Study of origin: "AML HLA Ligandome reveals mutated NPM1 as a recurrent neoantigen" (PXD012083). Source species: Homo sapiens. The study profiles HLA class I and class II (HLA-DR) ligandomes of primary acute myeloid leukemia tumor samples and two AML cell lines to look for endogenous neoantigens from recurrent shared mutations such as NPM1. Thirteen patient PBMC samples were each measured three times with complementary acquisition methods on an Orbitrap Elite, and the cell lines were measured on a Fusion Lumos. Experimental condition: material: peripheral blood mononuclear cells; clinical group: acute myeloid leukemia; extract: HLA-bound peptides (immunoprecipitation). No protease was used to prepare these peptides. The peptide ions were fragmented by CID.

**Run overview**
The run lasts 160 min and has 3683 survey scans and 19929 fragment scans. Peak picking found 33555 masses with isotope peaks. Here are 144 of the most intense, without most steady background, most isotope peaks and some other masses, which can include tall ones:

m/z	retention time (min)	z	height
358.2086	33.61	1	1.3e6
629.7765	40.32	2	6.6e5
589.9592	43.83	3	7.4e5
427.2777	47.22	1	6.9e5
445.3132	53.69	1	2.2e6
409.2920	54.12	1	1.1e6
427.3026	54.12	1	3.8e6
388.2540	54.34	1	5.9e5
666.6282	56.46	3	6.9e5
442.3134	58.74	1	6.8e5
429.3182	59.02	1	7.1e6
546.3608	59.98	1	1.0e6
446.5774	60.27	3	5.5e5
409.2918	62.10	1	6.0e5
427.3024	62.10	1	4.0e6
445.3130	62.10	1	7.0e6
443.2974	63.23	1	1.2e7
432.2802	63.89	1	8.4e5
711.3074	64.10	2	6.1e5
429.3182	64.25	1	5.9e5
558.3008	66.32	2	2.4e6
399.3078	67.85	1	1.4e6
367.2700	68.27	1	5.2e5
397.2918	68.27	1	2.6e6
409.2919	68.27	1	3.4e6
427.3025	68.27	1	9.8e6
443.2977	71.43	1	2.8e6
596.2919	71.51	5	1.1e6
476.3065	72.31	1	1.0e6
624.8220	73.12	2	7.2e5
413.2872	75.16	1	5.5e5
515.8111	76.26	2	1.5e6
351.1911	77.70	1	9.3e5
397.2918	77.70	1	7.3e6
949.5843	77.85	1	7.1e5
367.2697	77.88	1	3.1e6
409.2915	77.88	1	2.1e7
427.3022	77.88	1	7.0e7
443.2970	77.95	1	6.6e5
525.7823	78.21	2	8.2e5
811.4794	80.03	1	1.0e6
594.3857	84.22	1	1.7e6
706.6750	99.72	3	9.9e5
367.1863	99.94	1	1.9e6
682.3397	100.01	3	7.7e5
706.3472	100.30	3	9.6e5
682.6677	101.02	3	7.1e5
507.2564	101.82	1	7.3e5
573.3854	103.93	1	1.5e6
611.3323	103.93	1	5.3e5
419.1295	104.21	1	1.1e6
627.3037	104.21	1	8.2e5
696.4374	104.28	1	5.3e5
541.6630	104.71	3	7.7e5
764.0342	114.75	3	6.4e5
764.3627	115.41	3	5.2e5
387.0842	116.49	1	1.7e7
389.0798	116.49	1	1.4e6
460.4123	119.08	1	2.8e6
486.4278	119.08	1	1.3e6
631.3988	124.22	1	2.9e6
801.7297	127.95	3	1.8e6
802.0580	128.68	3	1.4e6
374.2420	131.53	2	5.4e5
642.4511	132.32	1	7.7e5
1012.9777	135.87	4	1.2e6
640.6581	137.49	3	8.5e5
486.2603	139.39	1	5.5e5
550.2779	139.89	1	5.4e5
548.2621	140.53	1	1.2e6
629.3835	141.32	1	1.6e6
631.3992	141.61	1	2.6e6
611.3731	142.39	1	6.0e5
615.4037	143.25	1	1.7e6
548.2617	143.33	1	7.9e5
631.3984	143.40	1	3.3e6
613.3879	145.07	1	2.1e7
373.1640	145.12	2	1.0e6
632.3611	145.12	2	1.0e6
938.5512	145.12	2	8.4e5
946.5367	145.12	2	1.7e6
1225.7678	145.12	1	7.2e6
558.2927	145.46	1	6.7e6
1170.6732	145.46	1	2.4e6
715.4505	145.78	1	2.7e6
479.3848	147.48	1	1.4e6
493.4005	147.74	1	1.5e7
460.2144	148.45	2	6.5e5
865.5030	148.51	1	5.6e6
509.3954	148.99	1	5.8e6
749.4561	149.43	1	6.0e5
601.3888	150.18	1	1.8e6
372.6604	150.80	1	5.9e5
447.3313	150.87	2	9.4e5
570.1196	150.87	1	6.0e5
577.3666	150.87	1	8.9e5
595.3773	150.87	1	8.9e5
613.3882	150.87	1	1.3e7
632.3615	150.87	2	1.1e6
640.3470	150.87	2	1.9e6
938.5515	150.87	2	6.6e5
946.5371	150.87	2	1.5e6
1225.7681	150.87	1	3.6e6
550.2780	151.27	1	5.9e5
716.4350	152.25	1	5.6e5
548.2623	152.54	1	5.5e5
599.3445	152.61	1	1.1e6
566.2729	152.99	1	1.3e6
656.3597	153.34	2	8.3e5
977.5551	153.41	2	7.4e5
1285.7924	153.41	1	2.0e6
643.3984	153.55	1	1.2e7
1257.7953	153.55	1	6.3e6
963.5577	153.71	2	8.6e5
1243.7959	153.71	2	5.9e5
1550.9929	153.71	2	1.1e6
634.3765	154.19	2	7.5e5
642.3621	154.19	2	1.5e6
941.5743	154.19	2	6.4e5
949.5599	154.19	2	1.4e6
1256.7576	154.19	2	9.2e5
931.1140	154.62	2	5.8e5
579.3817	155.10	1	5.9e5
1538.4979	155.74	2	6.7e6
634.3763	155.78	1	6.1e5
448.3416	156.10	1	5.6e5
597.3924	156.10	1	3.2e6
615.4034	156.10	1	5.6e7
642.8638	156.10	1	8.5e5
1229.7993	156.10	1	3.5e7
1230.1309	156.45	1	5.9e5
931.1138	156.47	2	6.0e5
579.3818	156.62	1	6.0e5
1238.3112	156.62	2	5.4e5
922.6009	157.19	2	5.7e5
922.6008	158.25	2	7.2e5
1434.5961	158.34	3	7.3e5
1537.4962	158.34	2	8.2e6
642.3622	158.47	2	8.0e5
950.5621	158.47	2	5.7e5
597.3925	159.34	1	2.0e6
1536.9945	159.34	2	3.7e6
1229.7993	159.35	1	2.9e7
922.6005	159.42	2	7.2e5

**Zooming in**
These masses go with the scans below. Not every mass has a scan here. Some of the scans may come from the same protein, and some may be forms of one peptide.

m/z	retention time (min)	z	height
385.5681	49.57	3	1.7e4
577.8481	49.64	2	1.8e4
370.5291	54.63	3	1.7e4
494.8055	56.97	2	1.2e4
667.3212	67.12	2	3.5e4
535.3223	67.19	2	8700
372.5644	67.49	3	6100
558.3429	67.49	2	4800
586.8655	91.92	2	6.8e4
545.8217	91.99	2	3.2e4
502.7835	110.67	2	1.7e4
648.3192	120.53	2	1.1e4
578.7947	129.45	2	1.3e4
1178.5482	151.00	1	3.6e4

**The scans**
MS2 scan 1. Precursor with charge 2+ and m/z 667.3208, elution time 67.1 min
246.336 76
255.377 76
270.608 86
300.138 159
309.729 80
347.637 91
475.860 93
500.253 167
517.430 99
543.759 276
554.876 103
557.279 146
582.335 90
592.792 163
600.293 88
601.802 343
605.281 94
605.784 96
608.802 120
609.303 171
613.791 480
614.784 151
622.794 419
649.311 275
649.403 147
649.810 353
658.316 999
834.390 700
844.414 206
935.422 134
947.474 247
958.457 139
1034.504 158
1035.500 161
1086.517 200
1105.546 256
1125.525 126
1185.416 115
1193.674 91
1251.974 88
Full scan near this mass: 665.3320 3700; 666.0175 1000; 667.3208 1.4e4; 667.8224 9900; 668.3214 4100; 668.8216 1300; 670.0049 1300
Interpretation: MPASLGRMNQGTA
Probability: 99%
Next best: none
From: Matrin-3 (MATR3, P43243)
Ions assigned:
246.336 76 unknown
255.377 76 unknown
270.608 86 unknown
300.138 159 b3
309.729 80 unknown
347.637 91 unknown
475.860 93 unknown
500.253 167 b5
517.430 99 unknown
543.759 276 b10²⁺
554.876 103 unknown
557.279 146 b6
582.335 90 int. PASLGR
592.792 163 y12-H2O²⁺
600.293 88 unknown
601.802 343 y12²⁺
605.281 94 unknown
605.784 96 unknown
608.802 120 unknown
609.303 171 unknown
613.791 480 b12-H2O²⁺
614.784 151 unknown
622.794 419 b12²⁺
649.311 275 unknown
649.403 147 unknown
649.810 353 unknown
658.316 999 parent-H2O²⁺
834.390 700 y8
844.414 206 b8
935.422 134 unknown
947.474 247 y9
958.457 139 b9
1034.504 158 y10
1035.500 161 y10 M+1
1086.517 200 b10
1105.546 256 y11
1125.525 126 b11-H2O
1185.416 115 unknown
1193.674 91 unknown
1251.974 88 unknown

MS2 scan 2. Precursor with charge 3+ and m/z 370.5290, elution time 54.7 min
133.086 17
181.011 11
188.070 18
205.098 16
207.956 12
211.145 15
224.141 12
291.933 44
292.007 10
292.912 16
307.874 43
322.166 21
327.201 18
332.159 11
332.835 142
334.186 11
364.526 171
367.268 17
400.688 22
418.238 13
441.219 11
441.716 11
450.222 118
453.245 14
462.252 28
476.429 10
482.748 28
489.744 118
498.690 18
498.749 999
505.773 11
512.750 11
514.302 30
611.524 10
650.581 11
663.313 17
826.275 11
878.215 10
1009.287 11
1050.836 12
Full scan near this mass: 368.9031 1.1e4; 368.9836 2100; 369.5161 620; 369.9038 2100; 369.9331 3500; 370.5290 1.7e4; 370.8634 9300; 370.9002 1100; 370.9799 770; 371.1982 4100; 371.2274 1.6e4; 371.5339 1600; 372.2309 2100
Interpretation: LPVHSNKEW
Probability: 99%
Next best: none
From: Matrin-3 (MATR3, P43243)
Ions assigned:
133.086 17 unknown
181.011 11 unknown
188.070 18 unknown
205.098 16 y1
207.956 12 unknown
211.145 15 b2
224.141 12 b4²⁺
291.933 44 unknown
292.007 10 unknown
292.912 16 unknown
307.874 43 unknown
322.166 21 unknown
327.201 18 unknown
332.159 11 y5²⁺
332.835 142 y8³⁺
334.186 11 int. PVH
364.526 171 parent-H2O³⁺
367.268 17 unknown
400.688 22 y6²⁺
418.238 13 unknown
441.219 11 y7-H2O²⁺
441.716 11 y7-H2O²⁺ M+1
450.222 118 y7²⁺
453.245 14 b8²⁺
462.252 28 unknown
476.429 10 unknown
482.748 28 unknown
489.744 118 y8-H2O²⁺
498.690 18 unknown
498.749 999 y8²⁺
505.773 11 unknown
512.750 11 unknown
514.302 30 unknown
611.524 10 unknown
650.581 11 unknown
663.313 17 y5
826.275 11 unknown
878.215 10 unknown
1009.287 11 unknown
1050.836 12 unknown

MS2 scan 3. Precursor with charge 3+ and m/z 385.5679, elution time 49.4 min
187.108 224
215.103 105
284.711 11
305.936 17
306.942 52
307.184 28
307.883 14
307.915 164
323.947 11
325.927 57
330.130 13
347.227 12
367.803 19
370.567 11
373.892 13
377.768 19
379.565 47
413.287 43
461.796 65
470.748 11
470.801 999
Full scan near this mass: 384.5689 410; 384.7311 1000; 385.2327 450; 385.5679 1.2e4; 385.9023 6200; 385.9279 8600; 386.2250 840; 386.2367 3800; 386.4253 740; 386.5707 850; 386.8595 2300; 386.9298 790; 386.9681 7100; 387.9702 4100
Interpretation: DVDAPRLLKK
Probability: 90%
Next best: none
From: SEC14-like protein 1 (SEC14L1, Q92503)
Ions assigned:
187.108 224 a2
215.103 105 b2
284.711 11 unknown
305.936 17 unknown
306.942 52 unknown
307.184 28 unknown
307.883 14 unknown
307.915 164 unknown
323.947 11 unknown
325.927 57 unknown
330.130 13 b3
347.227 12 y9³⁺
367.803 19 unknown
370.567 11 unknown
373.892 13 unknown
377.768 19 y6²⁺
379.565 47 parent-H2O³⁺
413.287 43 y7²⁺
461.796 65 y8-H2O²⁺
470.748 11 unknown
470.801 999 y8²⁺

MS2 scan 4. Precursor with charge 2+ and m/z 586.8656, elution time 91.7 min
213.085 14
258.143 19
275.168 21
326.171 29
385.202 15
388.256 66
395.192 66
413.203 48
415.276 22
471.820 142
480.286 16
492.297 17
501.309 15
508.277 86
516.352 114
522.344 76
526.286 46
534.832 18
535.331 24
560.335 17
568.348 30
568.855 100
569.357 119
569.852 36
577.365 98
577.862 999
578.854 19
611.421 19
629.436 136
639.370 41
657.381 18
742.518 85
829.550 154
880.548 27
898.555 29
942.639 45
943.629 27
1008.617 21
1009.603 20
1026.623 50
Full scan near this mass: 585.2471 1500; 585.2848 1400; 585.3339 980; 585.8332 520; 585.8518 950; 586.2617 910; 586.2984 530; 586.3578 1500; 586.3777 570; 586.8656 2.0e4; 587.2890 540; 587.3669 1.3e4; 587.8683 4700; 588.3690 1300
Interpretation: EITSILLKQK
Probability: 65%
Next best: ETISILLKQK (35%)
From: E3 ubiquitin-protein ligase HACE1 (HACE1, Q8IYU2), if the peptide is right
Ions assigned under the best match:
213.085 14 unknown
258.143 19 y2-NH3
275.168 21 y2
326.171 29 b3-H2O
385.202 15 unknown
388.256 66 unknown
395.192 66 unknown
413.203 48 b4-H2O
415.276 22 y7²⁺
471.820 142 unknown
480.286 16 unknown
492.297 17 unknown
501.309 15 unknown
508.277 86 unknown
516.352 114 y4
522.344 76 y9²⁺
526.286 46 b5-H2O
534.832 18 unknown
535.331 24 unknown
560.335 17 unknown
568.348 30 unknown
568.855 100 unknown
569.357 119 unknown
569.852 36 unknown
577.365 98 unknown
577.862 999 parent-H2O²⁺
578.854 19 unknown
611.421 19 unknown
629.436 136 y5
639.370 41 b6-H2O
657.381 18 b6
742.518 85 y6
829.550 154 y7
880.548 27 b8-H2O
898.555 29 b8
942.639 45 unknown
943.629 27 unknown
1008.617 21 b9-H2O
1009.603 20 b9-NH3
1026.623 50 b9

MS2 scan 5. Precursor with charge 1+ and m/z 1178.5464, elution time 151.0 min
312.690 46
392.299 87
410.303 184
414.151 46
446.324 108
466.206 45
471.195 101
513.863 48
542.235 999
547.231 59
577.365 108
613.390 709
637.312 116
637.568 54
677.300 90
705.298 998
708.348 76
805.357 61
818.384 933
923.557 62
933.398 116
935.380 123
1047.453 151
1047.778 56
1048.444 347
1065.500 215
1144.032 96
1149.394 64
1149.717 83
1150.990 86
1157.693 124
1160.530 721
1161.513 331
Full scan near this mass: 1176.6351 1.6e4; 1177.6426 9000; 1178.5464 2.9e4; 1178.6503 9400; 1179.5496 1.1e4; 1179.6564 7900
Interpretation: [Acetyl]-AGWNAYIDNL
Probability: 99%
Next best: none
From: Profilin-1 (PFN1, P07737)
Ions assigned:
312.690 46 unknown
392.299 87 unknown
410.303 184 unknown
414.151 46 unknown
446.324 108 unknown
466.206 45 unknown
471.195 101 b4
513.863 48 unknown
542.235 999 b5
547.231 59 unknown
577.365 108 unknown
613.390 709 unknown
637.312 116 y5
637.568 54 unknown
677.300 90 a6
705.298 998 b6
708.348 76 y6
805.357 61 unknown
818.384 933 b7
923.557 62 unknown
933.398 116 b8
935.380 123 unknown
1047.453 151 b9
1047.778 56 unknown
1048.444 347 unknown
1065.500 215 y9
1144.032 96 unknown
1149.394 64 unknown
1149.717 83 unknown
1150.990 86 unknown
1157.693 124 unknown
1160.530 721 parent-H2O
1161.513 331 parent-NH3

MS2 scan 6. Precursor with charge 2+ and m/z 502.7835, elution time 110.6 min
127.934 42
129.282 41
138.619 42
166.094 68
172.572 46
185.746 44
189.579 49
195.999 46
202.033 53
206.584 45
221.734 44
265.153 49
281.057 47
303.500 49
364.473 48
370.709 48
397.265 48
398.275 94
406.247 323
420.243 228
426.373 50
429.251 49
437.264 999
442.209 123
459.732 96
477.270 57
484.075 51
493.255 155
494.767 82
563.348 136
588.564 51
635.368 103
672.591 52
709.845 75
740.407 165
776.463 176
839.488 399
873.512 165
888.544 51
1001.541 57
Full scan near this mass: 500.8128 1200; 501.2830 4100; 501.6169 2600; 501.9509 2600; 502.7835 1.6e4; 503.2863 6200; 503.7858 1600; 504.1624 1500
Interpretation: MPNVKVAVF
Probability: 99%
Next best: none
From: Spliceosome RNA helicase DDX39B (DDX39B, Q13838)
Ions assigned:
127.934 42 unknown
129.282 41 unknown
138.619 42 unknown
166.094 68 unknown
172.572 46 unknown
185.746 44 unknown
189.579 49 unknown
195.999 46 unknown
202.033 53 unknown
206.584 45 unknown
221.734 44 unknown
265.153 49 y2
281.057 47 unknown
303.500 49 unknown
364.473 48 unknown
370.709 48 b7²⁺
397.265 48 unknown
398.275 94 int. VKVA
406.247 323 unknown
420.243 228 b8²⁺
426.373 50 unknown
429.251 49 unknown
437.264 999 y8²⁺
442.209 123 b4
459.732 96 unknown
477.270 57 unknown
484.075 51 unknown
493.255 155 unknown
494.767 82 unknown
563.348 136 y5
588.564 51 unknown
635.368 103 unknown
672.591 52 unknown
709.845 75 unknown
740.407 165 b7
776.463 176 y7
839.488 399 b8
873.512 165 y8
888.544 51 unknown
1001.541 57 unknown

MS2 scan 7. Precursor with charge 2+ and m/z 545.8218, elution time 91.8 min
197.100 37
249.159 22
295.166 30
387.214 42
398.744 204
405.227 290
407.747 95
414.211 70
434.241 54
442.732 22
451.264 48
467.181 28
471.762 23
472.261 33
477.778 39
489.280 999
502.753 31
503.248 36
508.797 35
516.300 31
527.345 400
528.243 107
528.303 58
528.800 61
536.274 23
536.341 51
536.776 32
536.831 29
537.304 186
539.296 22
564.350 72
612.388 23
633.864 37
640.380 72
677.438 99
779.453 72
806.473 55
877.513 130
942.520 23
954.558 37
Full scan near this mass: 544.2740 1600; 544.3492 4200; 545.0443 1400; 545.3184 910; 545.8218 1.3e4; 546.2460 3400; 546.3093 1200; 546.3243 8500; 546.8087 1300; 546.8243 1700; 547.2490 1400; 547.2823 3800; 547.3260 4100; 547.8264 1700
Interpretation: GRAEIIRYI
Probability: 99%
Next best: none
From: Hematopoietic prostaglandin D synthase (HPGDS, O60760)
Ions assigned:
197.100 37 b2-NH3
249.159 22 unknown
295.166 30 y2
387.214 42 unknown
398.744 204 b7²⁺
405.227 290 unknown
407.747 95 unknown
414.211 70 b4
434.241 54 y3-NH3
442.732 22 unknown
451.264 48 y3
467.181 28 unknown
471.762 23 b8-NH3²⁺
472.261 33 unknown
477.778 39 unknown
489.280 999 unknown
502.753 31 unknown
503.248 36 unknown
508.797 35 y8-NH3²⁺
516.300 31 unknown
527.345 400 unknown
528.243 107 unknown
528.303 58 unknown
528.800 61 unknown
536.274 23 unknown
536.341 51 unknown
536.776 32 unknown
536.831 29 unknown
537.304 186 parent-NH3²⁺
539.296 22 unknown
564.350 72 y4
612.388 23 a6
633.864 37 unknown
640.380 72 b6
677.438 99 y5
779.453 72 b7-NH3
806.473 55 y6
877.513 130 y7
942.520 23 b8-NH3
954.558 37 unknown

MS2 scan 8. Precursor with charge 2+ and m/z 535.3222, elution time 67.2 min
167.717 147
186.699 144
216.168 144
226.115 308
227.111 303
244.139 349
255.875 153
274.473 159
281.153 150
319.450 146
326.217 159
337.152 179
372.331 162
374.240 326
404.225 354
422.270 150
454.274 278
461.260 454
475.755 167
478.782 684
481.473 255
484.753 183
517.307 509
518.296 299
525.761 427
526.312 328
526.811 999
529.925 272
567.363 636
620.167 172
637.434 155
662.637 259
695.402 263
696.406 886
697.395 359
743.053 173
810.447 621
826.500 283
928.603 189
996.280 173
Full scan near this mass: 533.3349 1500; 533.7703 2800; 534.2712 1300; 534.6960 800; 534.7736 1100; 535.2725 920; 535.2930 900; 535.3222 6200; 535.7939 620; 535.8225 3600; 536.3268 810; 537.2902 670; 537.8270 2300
Interpretation: SRPLLENKL
Probability: 98%
Next best: none
From: U2 snRNP-associated SURP motif-containing protein (U2SURP, O15042)
Ions assigned:
167.717 147 unknown
186.699 144 unknown
216.168 144 unknown
226.115 308 unknown
227.111 303 b2-NH3
244.139 349 b2
255.875 153 unknown
274.473 159 unknown
281.153 150 unknown
319.450 146 unknown
326.217 159 unknown
337.152 179 unknown
372.331 162 unknown
374.240 326 y3
404.225 354 unknown
422.270 150 unknown
454.274 278 b4
461.260 454 b8-NH3²⁺
475.755 167 unknown
478.782 684 unknown
481.473 255 unknown
484.753 183 unknown
517.307 509 unknown
518.296 299 unknown
525.761 427 unknown
526.312 328 parent-H2O²⁺
526.811 999 parent-NH3²⁺
529.925 272 unknown
567.363 636 b5
620.167 172 unknown
637.434 155 unknown
662.637 259 unknown
695.402 263 unknown
696.406 886 b6
697.395 359 unknown
743.053 173 unknown
810.447 621 b7
826.500 283 y7
928.603 189 unknown
996.280 173 unknown

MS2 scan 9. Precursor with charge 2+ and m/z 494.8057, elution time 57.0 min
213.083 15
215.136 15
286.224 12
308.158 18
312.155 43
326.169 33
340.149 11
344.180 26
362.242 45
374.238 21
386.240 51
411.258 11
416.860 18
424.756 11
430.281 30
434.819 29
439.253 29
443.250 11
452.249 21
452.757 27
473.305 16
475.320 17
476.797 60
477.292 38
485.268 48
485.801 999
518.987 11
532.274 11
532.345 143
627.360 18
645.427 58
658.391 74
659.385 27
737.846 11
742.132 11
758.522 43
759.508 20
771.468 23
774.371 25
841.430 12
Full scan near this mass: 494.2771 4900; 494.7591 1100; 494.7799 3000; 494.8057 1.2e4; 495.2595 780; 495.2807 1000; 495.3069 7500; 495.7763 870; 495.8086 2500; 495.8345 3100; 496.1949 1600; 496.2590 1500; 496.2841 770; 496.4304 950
Interpretation: ETLLGISKK
Probability: 99%
Next best: none
From: Nucleolus and neural progenitor protein (NEPRO, Q6NW34)
Ions assigned:
213.083 15 b2-H2O
215.136 15 unknown
286.224 12 unknown
308.158 18 unknown
312.155 43 unknown
326.169 33 b3-H2O
340.149 11 unknown
344.180 26 b3
362.242 45 y3
374.238 21 unknown
386.240 51 int. GISK
411.258 11 unknown
416.860 18 unknown
424.756 11 unknown
430.281 30 y8²⁺
434.819 29 unknown
439.253 29 b4-H2O
443.250 11 unknown
452.249 21 unknown
452.757 27 unknown
473.305 16 unknown
475.320 17 y4
476.797 60 unknown
477.292 38 unknown
485.268 48 unknown
485.801 999 parent-H2O²⁺
518.987 11 unknown
532.274 11 unknown
532.345 143 y5
627.360 18 b6
645.427 58 y6
658.391 74 unknown
659.385 27 unknown
737.846 11 unknown
742.132 11 unknown
758.522 43 y7
759.508 20 unknown
771.468 23 unknown
774.371 25 unknown
841.430 12 unknown

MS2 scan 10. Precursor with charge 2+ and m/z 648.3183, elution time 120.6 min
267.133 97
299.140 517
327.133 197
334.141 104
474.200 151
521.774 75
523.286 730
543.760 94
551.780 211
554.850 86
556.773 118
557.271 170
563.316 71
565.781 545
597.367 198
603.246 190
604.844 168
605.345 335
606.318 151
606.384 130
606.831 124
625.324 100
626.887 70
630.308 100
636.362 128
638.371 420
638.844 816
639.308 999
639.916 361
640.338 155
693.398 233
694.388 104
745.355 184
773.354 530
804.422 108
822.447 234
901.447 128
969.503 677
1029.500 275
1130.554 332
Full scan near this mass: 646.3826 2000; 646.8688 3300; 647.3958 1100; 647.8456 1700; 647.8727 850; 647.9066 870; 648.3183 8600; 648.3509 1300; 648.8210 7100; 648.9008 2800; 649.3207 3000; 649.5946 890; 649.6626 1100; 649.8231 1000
Interpretation: YYFEGIKQTF
Probability: 99%
Next best: none
From: Activator of 90 kDa heat shock protein ATPase homolog 1 (AHSA1, O95433)
Ions assigned:
267.133 97 y2
299.140 517 a2
327.133 197 b2
334.141 104 int. FEG
474.200 151 b3
521.774 75 unknown
523.286 730 y4
543.760 94 unknown
551.780 211 unknown
554.850 86 unknown
556.773 118 b9-H2O²⁺
557.271 170 b9-NH3²⁺
563.316 71 unknown
565.781 545 b9²⁺
597.367 198 unknown
603.246 190 b4
604.844 168 unknown
605.345 335 unknown
606.318 151 unknown
606.384 130 unknown
606.831 124 unknown
625.324 100 unknown
626.887 70 unknown
630.308 100 unknown
636.362 128 y5
638.371 420 unknown
638.844 816 unknown
639.308 999 parent-H2O²⁺
639.916 361 unknown
640.338 155 unknown
693.398 233 y6
694.388 104 unknown
745.355 184 a6
773.354 530 b6
804.422 108 y7-H2O
822.447 234 y7
901.447 128 b7
969.503 677 y8
1029.500 275 b8
1130.554 332 b9

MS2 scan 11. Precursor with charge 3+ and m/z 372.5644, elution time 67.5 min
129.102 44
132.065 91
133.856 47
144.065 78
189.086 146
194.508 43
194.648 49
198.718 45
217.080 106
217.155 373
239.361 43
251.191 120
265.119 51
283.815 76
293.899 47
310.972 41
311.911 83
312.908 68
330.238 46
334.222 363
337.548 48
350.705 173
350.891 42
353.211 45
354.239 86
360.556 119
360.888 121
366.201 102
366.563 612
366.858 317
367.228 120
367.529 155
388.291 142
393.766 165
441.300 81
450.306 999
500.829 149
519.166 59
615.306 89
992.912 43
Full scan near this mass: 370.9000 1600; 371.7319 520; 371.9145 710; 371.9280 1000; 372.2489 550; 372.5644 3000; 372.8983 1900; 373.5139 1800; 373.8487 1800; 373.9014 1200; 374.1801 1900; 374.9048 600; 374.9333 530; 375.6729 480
Interpretation: DTLREILKK
Probability: 99%
Next best: none
From: Protein Wiz (WIZ, O95785)
Ions assigned:
129.102 44 y1-H2O
132.065 91 unknown
133.856 47 unknown
144.065 78 unknown
189.086 146 a2
194.508 43 unknown
194.648 49 y3²⁺
198.718 45 unknown
217.080 106 b2
217.155 373 unknown
239.361 43 unknown
251.191 120 y4²⁺
265.119 51 unknown
283.815 76 unknown
293.899 47 unknown
310.972 41 unknown
311.911 83 unknown
312.908 68 unknown
330.238 46 unknown
334.222 363 y8³⁺
337.548 48 unknown
350.705 173 unknown
350.891 42 unknown
353.211 45 unknown
354.239 86 unknown
360.556 119 unknown
360.888 121 unknown
366.201 102 unknown
366.563 612 parent-H2O³⁺
366.858 317 unknown
367.228 120 unknown
367.529 155 unknown
388.291 142 y3
393.766 165 y6²⁺
441.300 81 y7-H2O²⁺
450.306 999 y7²⁺
500.829 149 y8²⁺
519.166 59 unknown
615.306 89 b5
992.912 43 unknown

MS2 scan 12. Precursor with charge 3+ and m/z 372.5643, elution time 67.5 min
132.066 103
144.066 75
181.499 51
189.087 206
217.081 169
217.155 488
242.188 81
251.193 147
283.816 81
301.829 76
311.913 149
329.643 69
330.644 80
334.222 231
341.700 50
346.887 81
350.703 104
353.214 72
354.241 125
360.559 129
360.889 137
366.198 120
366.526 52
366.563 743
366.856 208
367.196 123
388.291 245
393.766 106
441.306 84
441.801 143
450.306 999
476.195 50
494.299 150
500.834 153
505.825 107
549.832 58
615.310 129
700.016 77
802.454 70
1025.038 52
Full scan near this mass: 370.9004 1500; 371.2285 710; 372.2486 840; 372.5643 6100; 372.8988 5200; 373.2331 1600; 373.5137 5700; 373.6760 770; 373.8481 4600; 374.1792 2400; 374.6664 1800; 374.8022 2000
The same precursor as scan 11 and at about the same time. Shared peaks include that scan's b2, b5, y3, y4²⁺, y6²⁺, y7²⁺, y8²⁺ and y8³⁺.
Interpretation: DTLREILKK
Probability: 99%
Next best: none
From: Protein Wiz (WIZ, O95785)
Ions assigned:
132.066 103 unknown
144.066 75 unknown
181.499 51 unknown
189.087 206 a2
217.081 169 b2
217.155 488 unknown
242.188 81 int. LK
251.193 147 y4²⁺
283.816 81 unknown
301.829 76 unknown
311.913 149 unknown
329.643 69 unknown
330.644 80 unknown
334.222 231 y8³⁺
341.700 50 unknown
346.887 81 unknown
350.703 104 unknown
353.214 72 unknown
354.241 125 unknown
360.559 129 unknown
360.889 137 unknown
366.198 120 unknown
366.526 52 unknown
366.563 743 parent-H2O³⁺
366.856 208 unknown
367.196 123 unknown
388.291 245 y3
393.766 106 y6²⁺
441.306 84 y7-H2O²⁺
441.801 143 unknown
450.306 999 y7²⁺
476.195 50 unknown
494.299 150 unknown
500.834 153 y8²⁺
505.825 107 unknown
549.832 58 unknown
615.310 129 b5
700.016 77 unknown
802.454 70 unknown
1025.038 52 unknown

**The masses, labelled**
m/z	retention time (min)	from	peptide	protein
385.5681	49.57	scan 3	DVDAPRLLKK	SEC14L1
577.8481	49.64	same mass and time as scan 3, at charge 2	DVDAPRLLKK	SEC14L1
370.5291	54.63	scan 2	LPVHSNKEW	MATR3
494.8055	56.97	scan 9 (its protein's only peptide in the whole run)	ETLLGISKK	NEPRO (rests on one peptide)
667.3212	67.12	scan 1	MPASLGRMNQGTA	MATR3
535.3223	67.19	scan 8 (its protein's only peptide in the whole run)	SRPLLENKL	U2SURP (rests on one peptide)
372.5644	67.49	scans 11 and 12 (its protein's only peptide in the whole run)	DTLREILKK	WIZ (rests on one peptide)
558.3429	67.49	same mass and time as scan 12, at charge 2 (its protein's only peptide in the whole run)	DTLREILKK	WIZ (rests on one peptide)
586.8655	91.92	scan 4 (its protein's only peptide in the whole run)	EITSILLKQK (uncertain)	HACE1, if the peptide is right (rests on one peptide)
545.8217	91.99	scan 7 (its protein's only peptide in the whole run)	GRAEIIRYI	HPGDS (rests on one peptide)
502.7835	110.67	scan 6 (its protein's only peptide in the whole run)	MPNVKVAVF	DDX39B (rests on one peptide)
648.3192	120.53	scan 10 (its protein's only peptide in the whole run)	YYFEGIKQTF	AHSA1 (rests on one peptide)
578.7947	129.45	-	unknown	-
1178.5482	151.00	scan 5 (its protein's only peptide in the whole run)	[Acetyl]-AGWNAYIDNL	PFN1 (rests on one peptide)

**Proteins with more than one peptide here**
- Scans 1 and 2: 2 peptides of Matrin-3 (MATR3, P43243). These scans cover residues 38-50 and 298-306 of its 847 residues.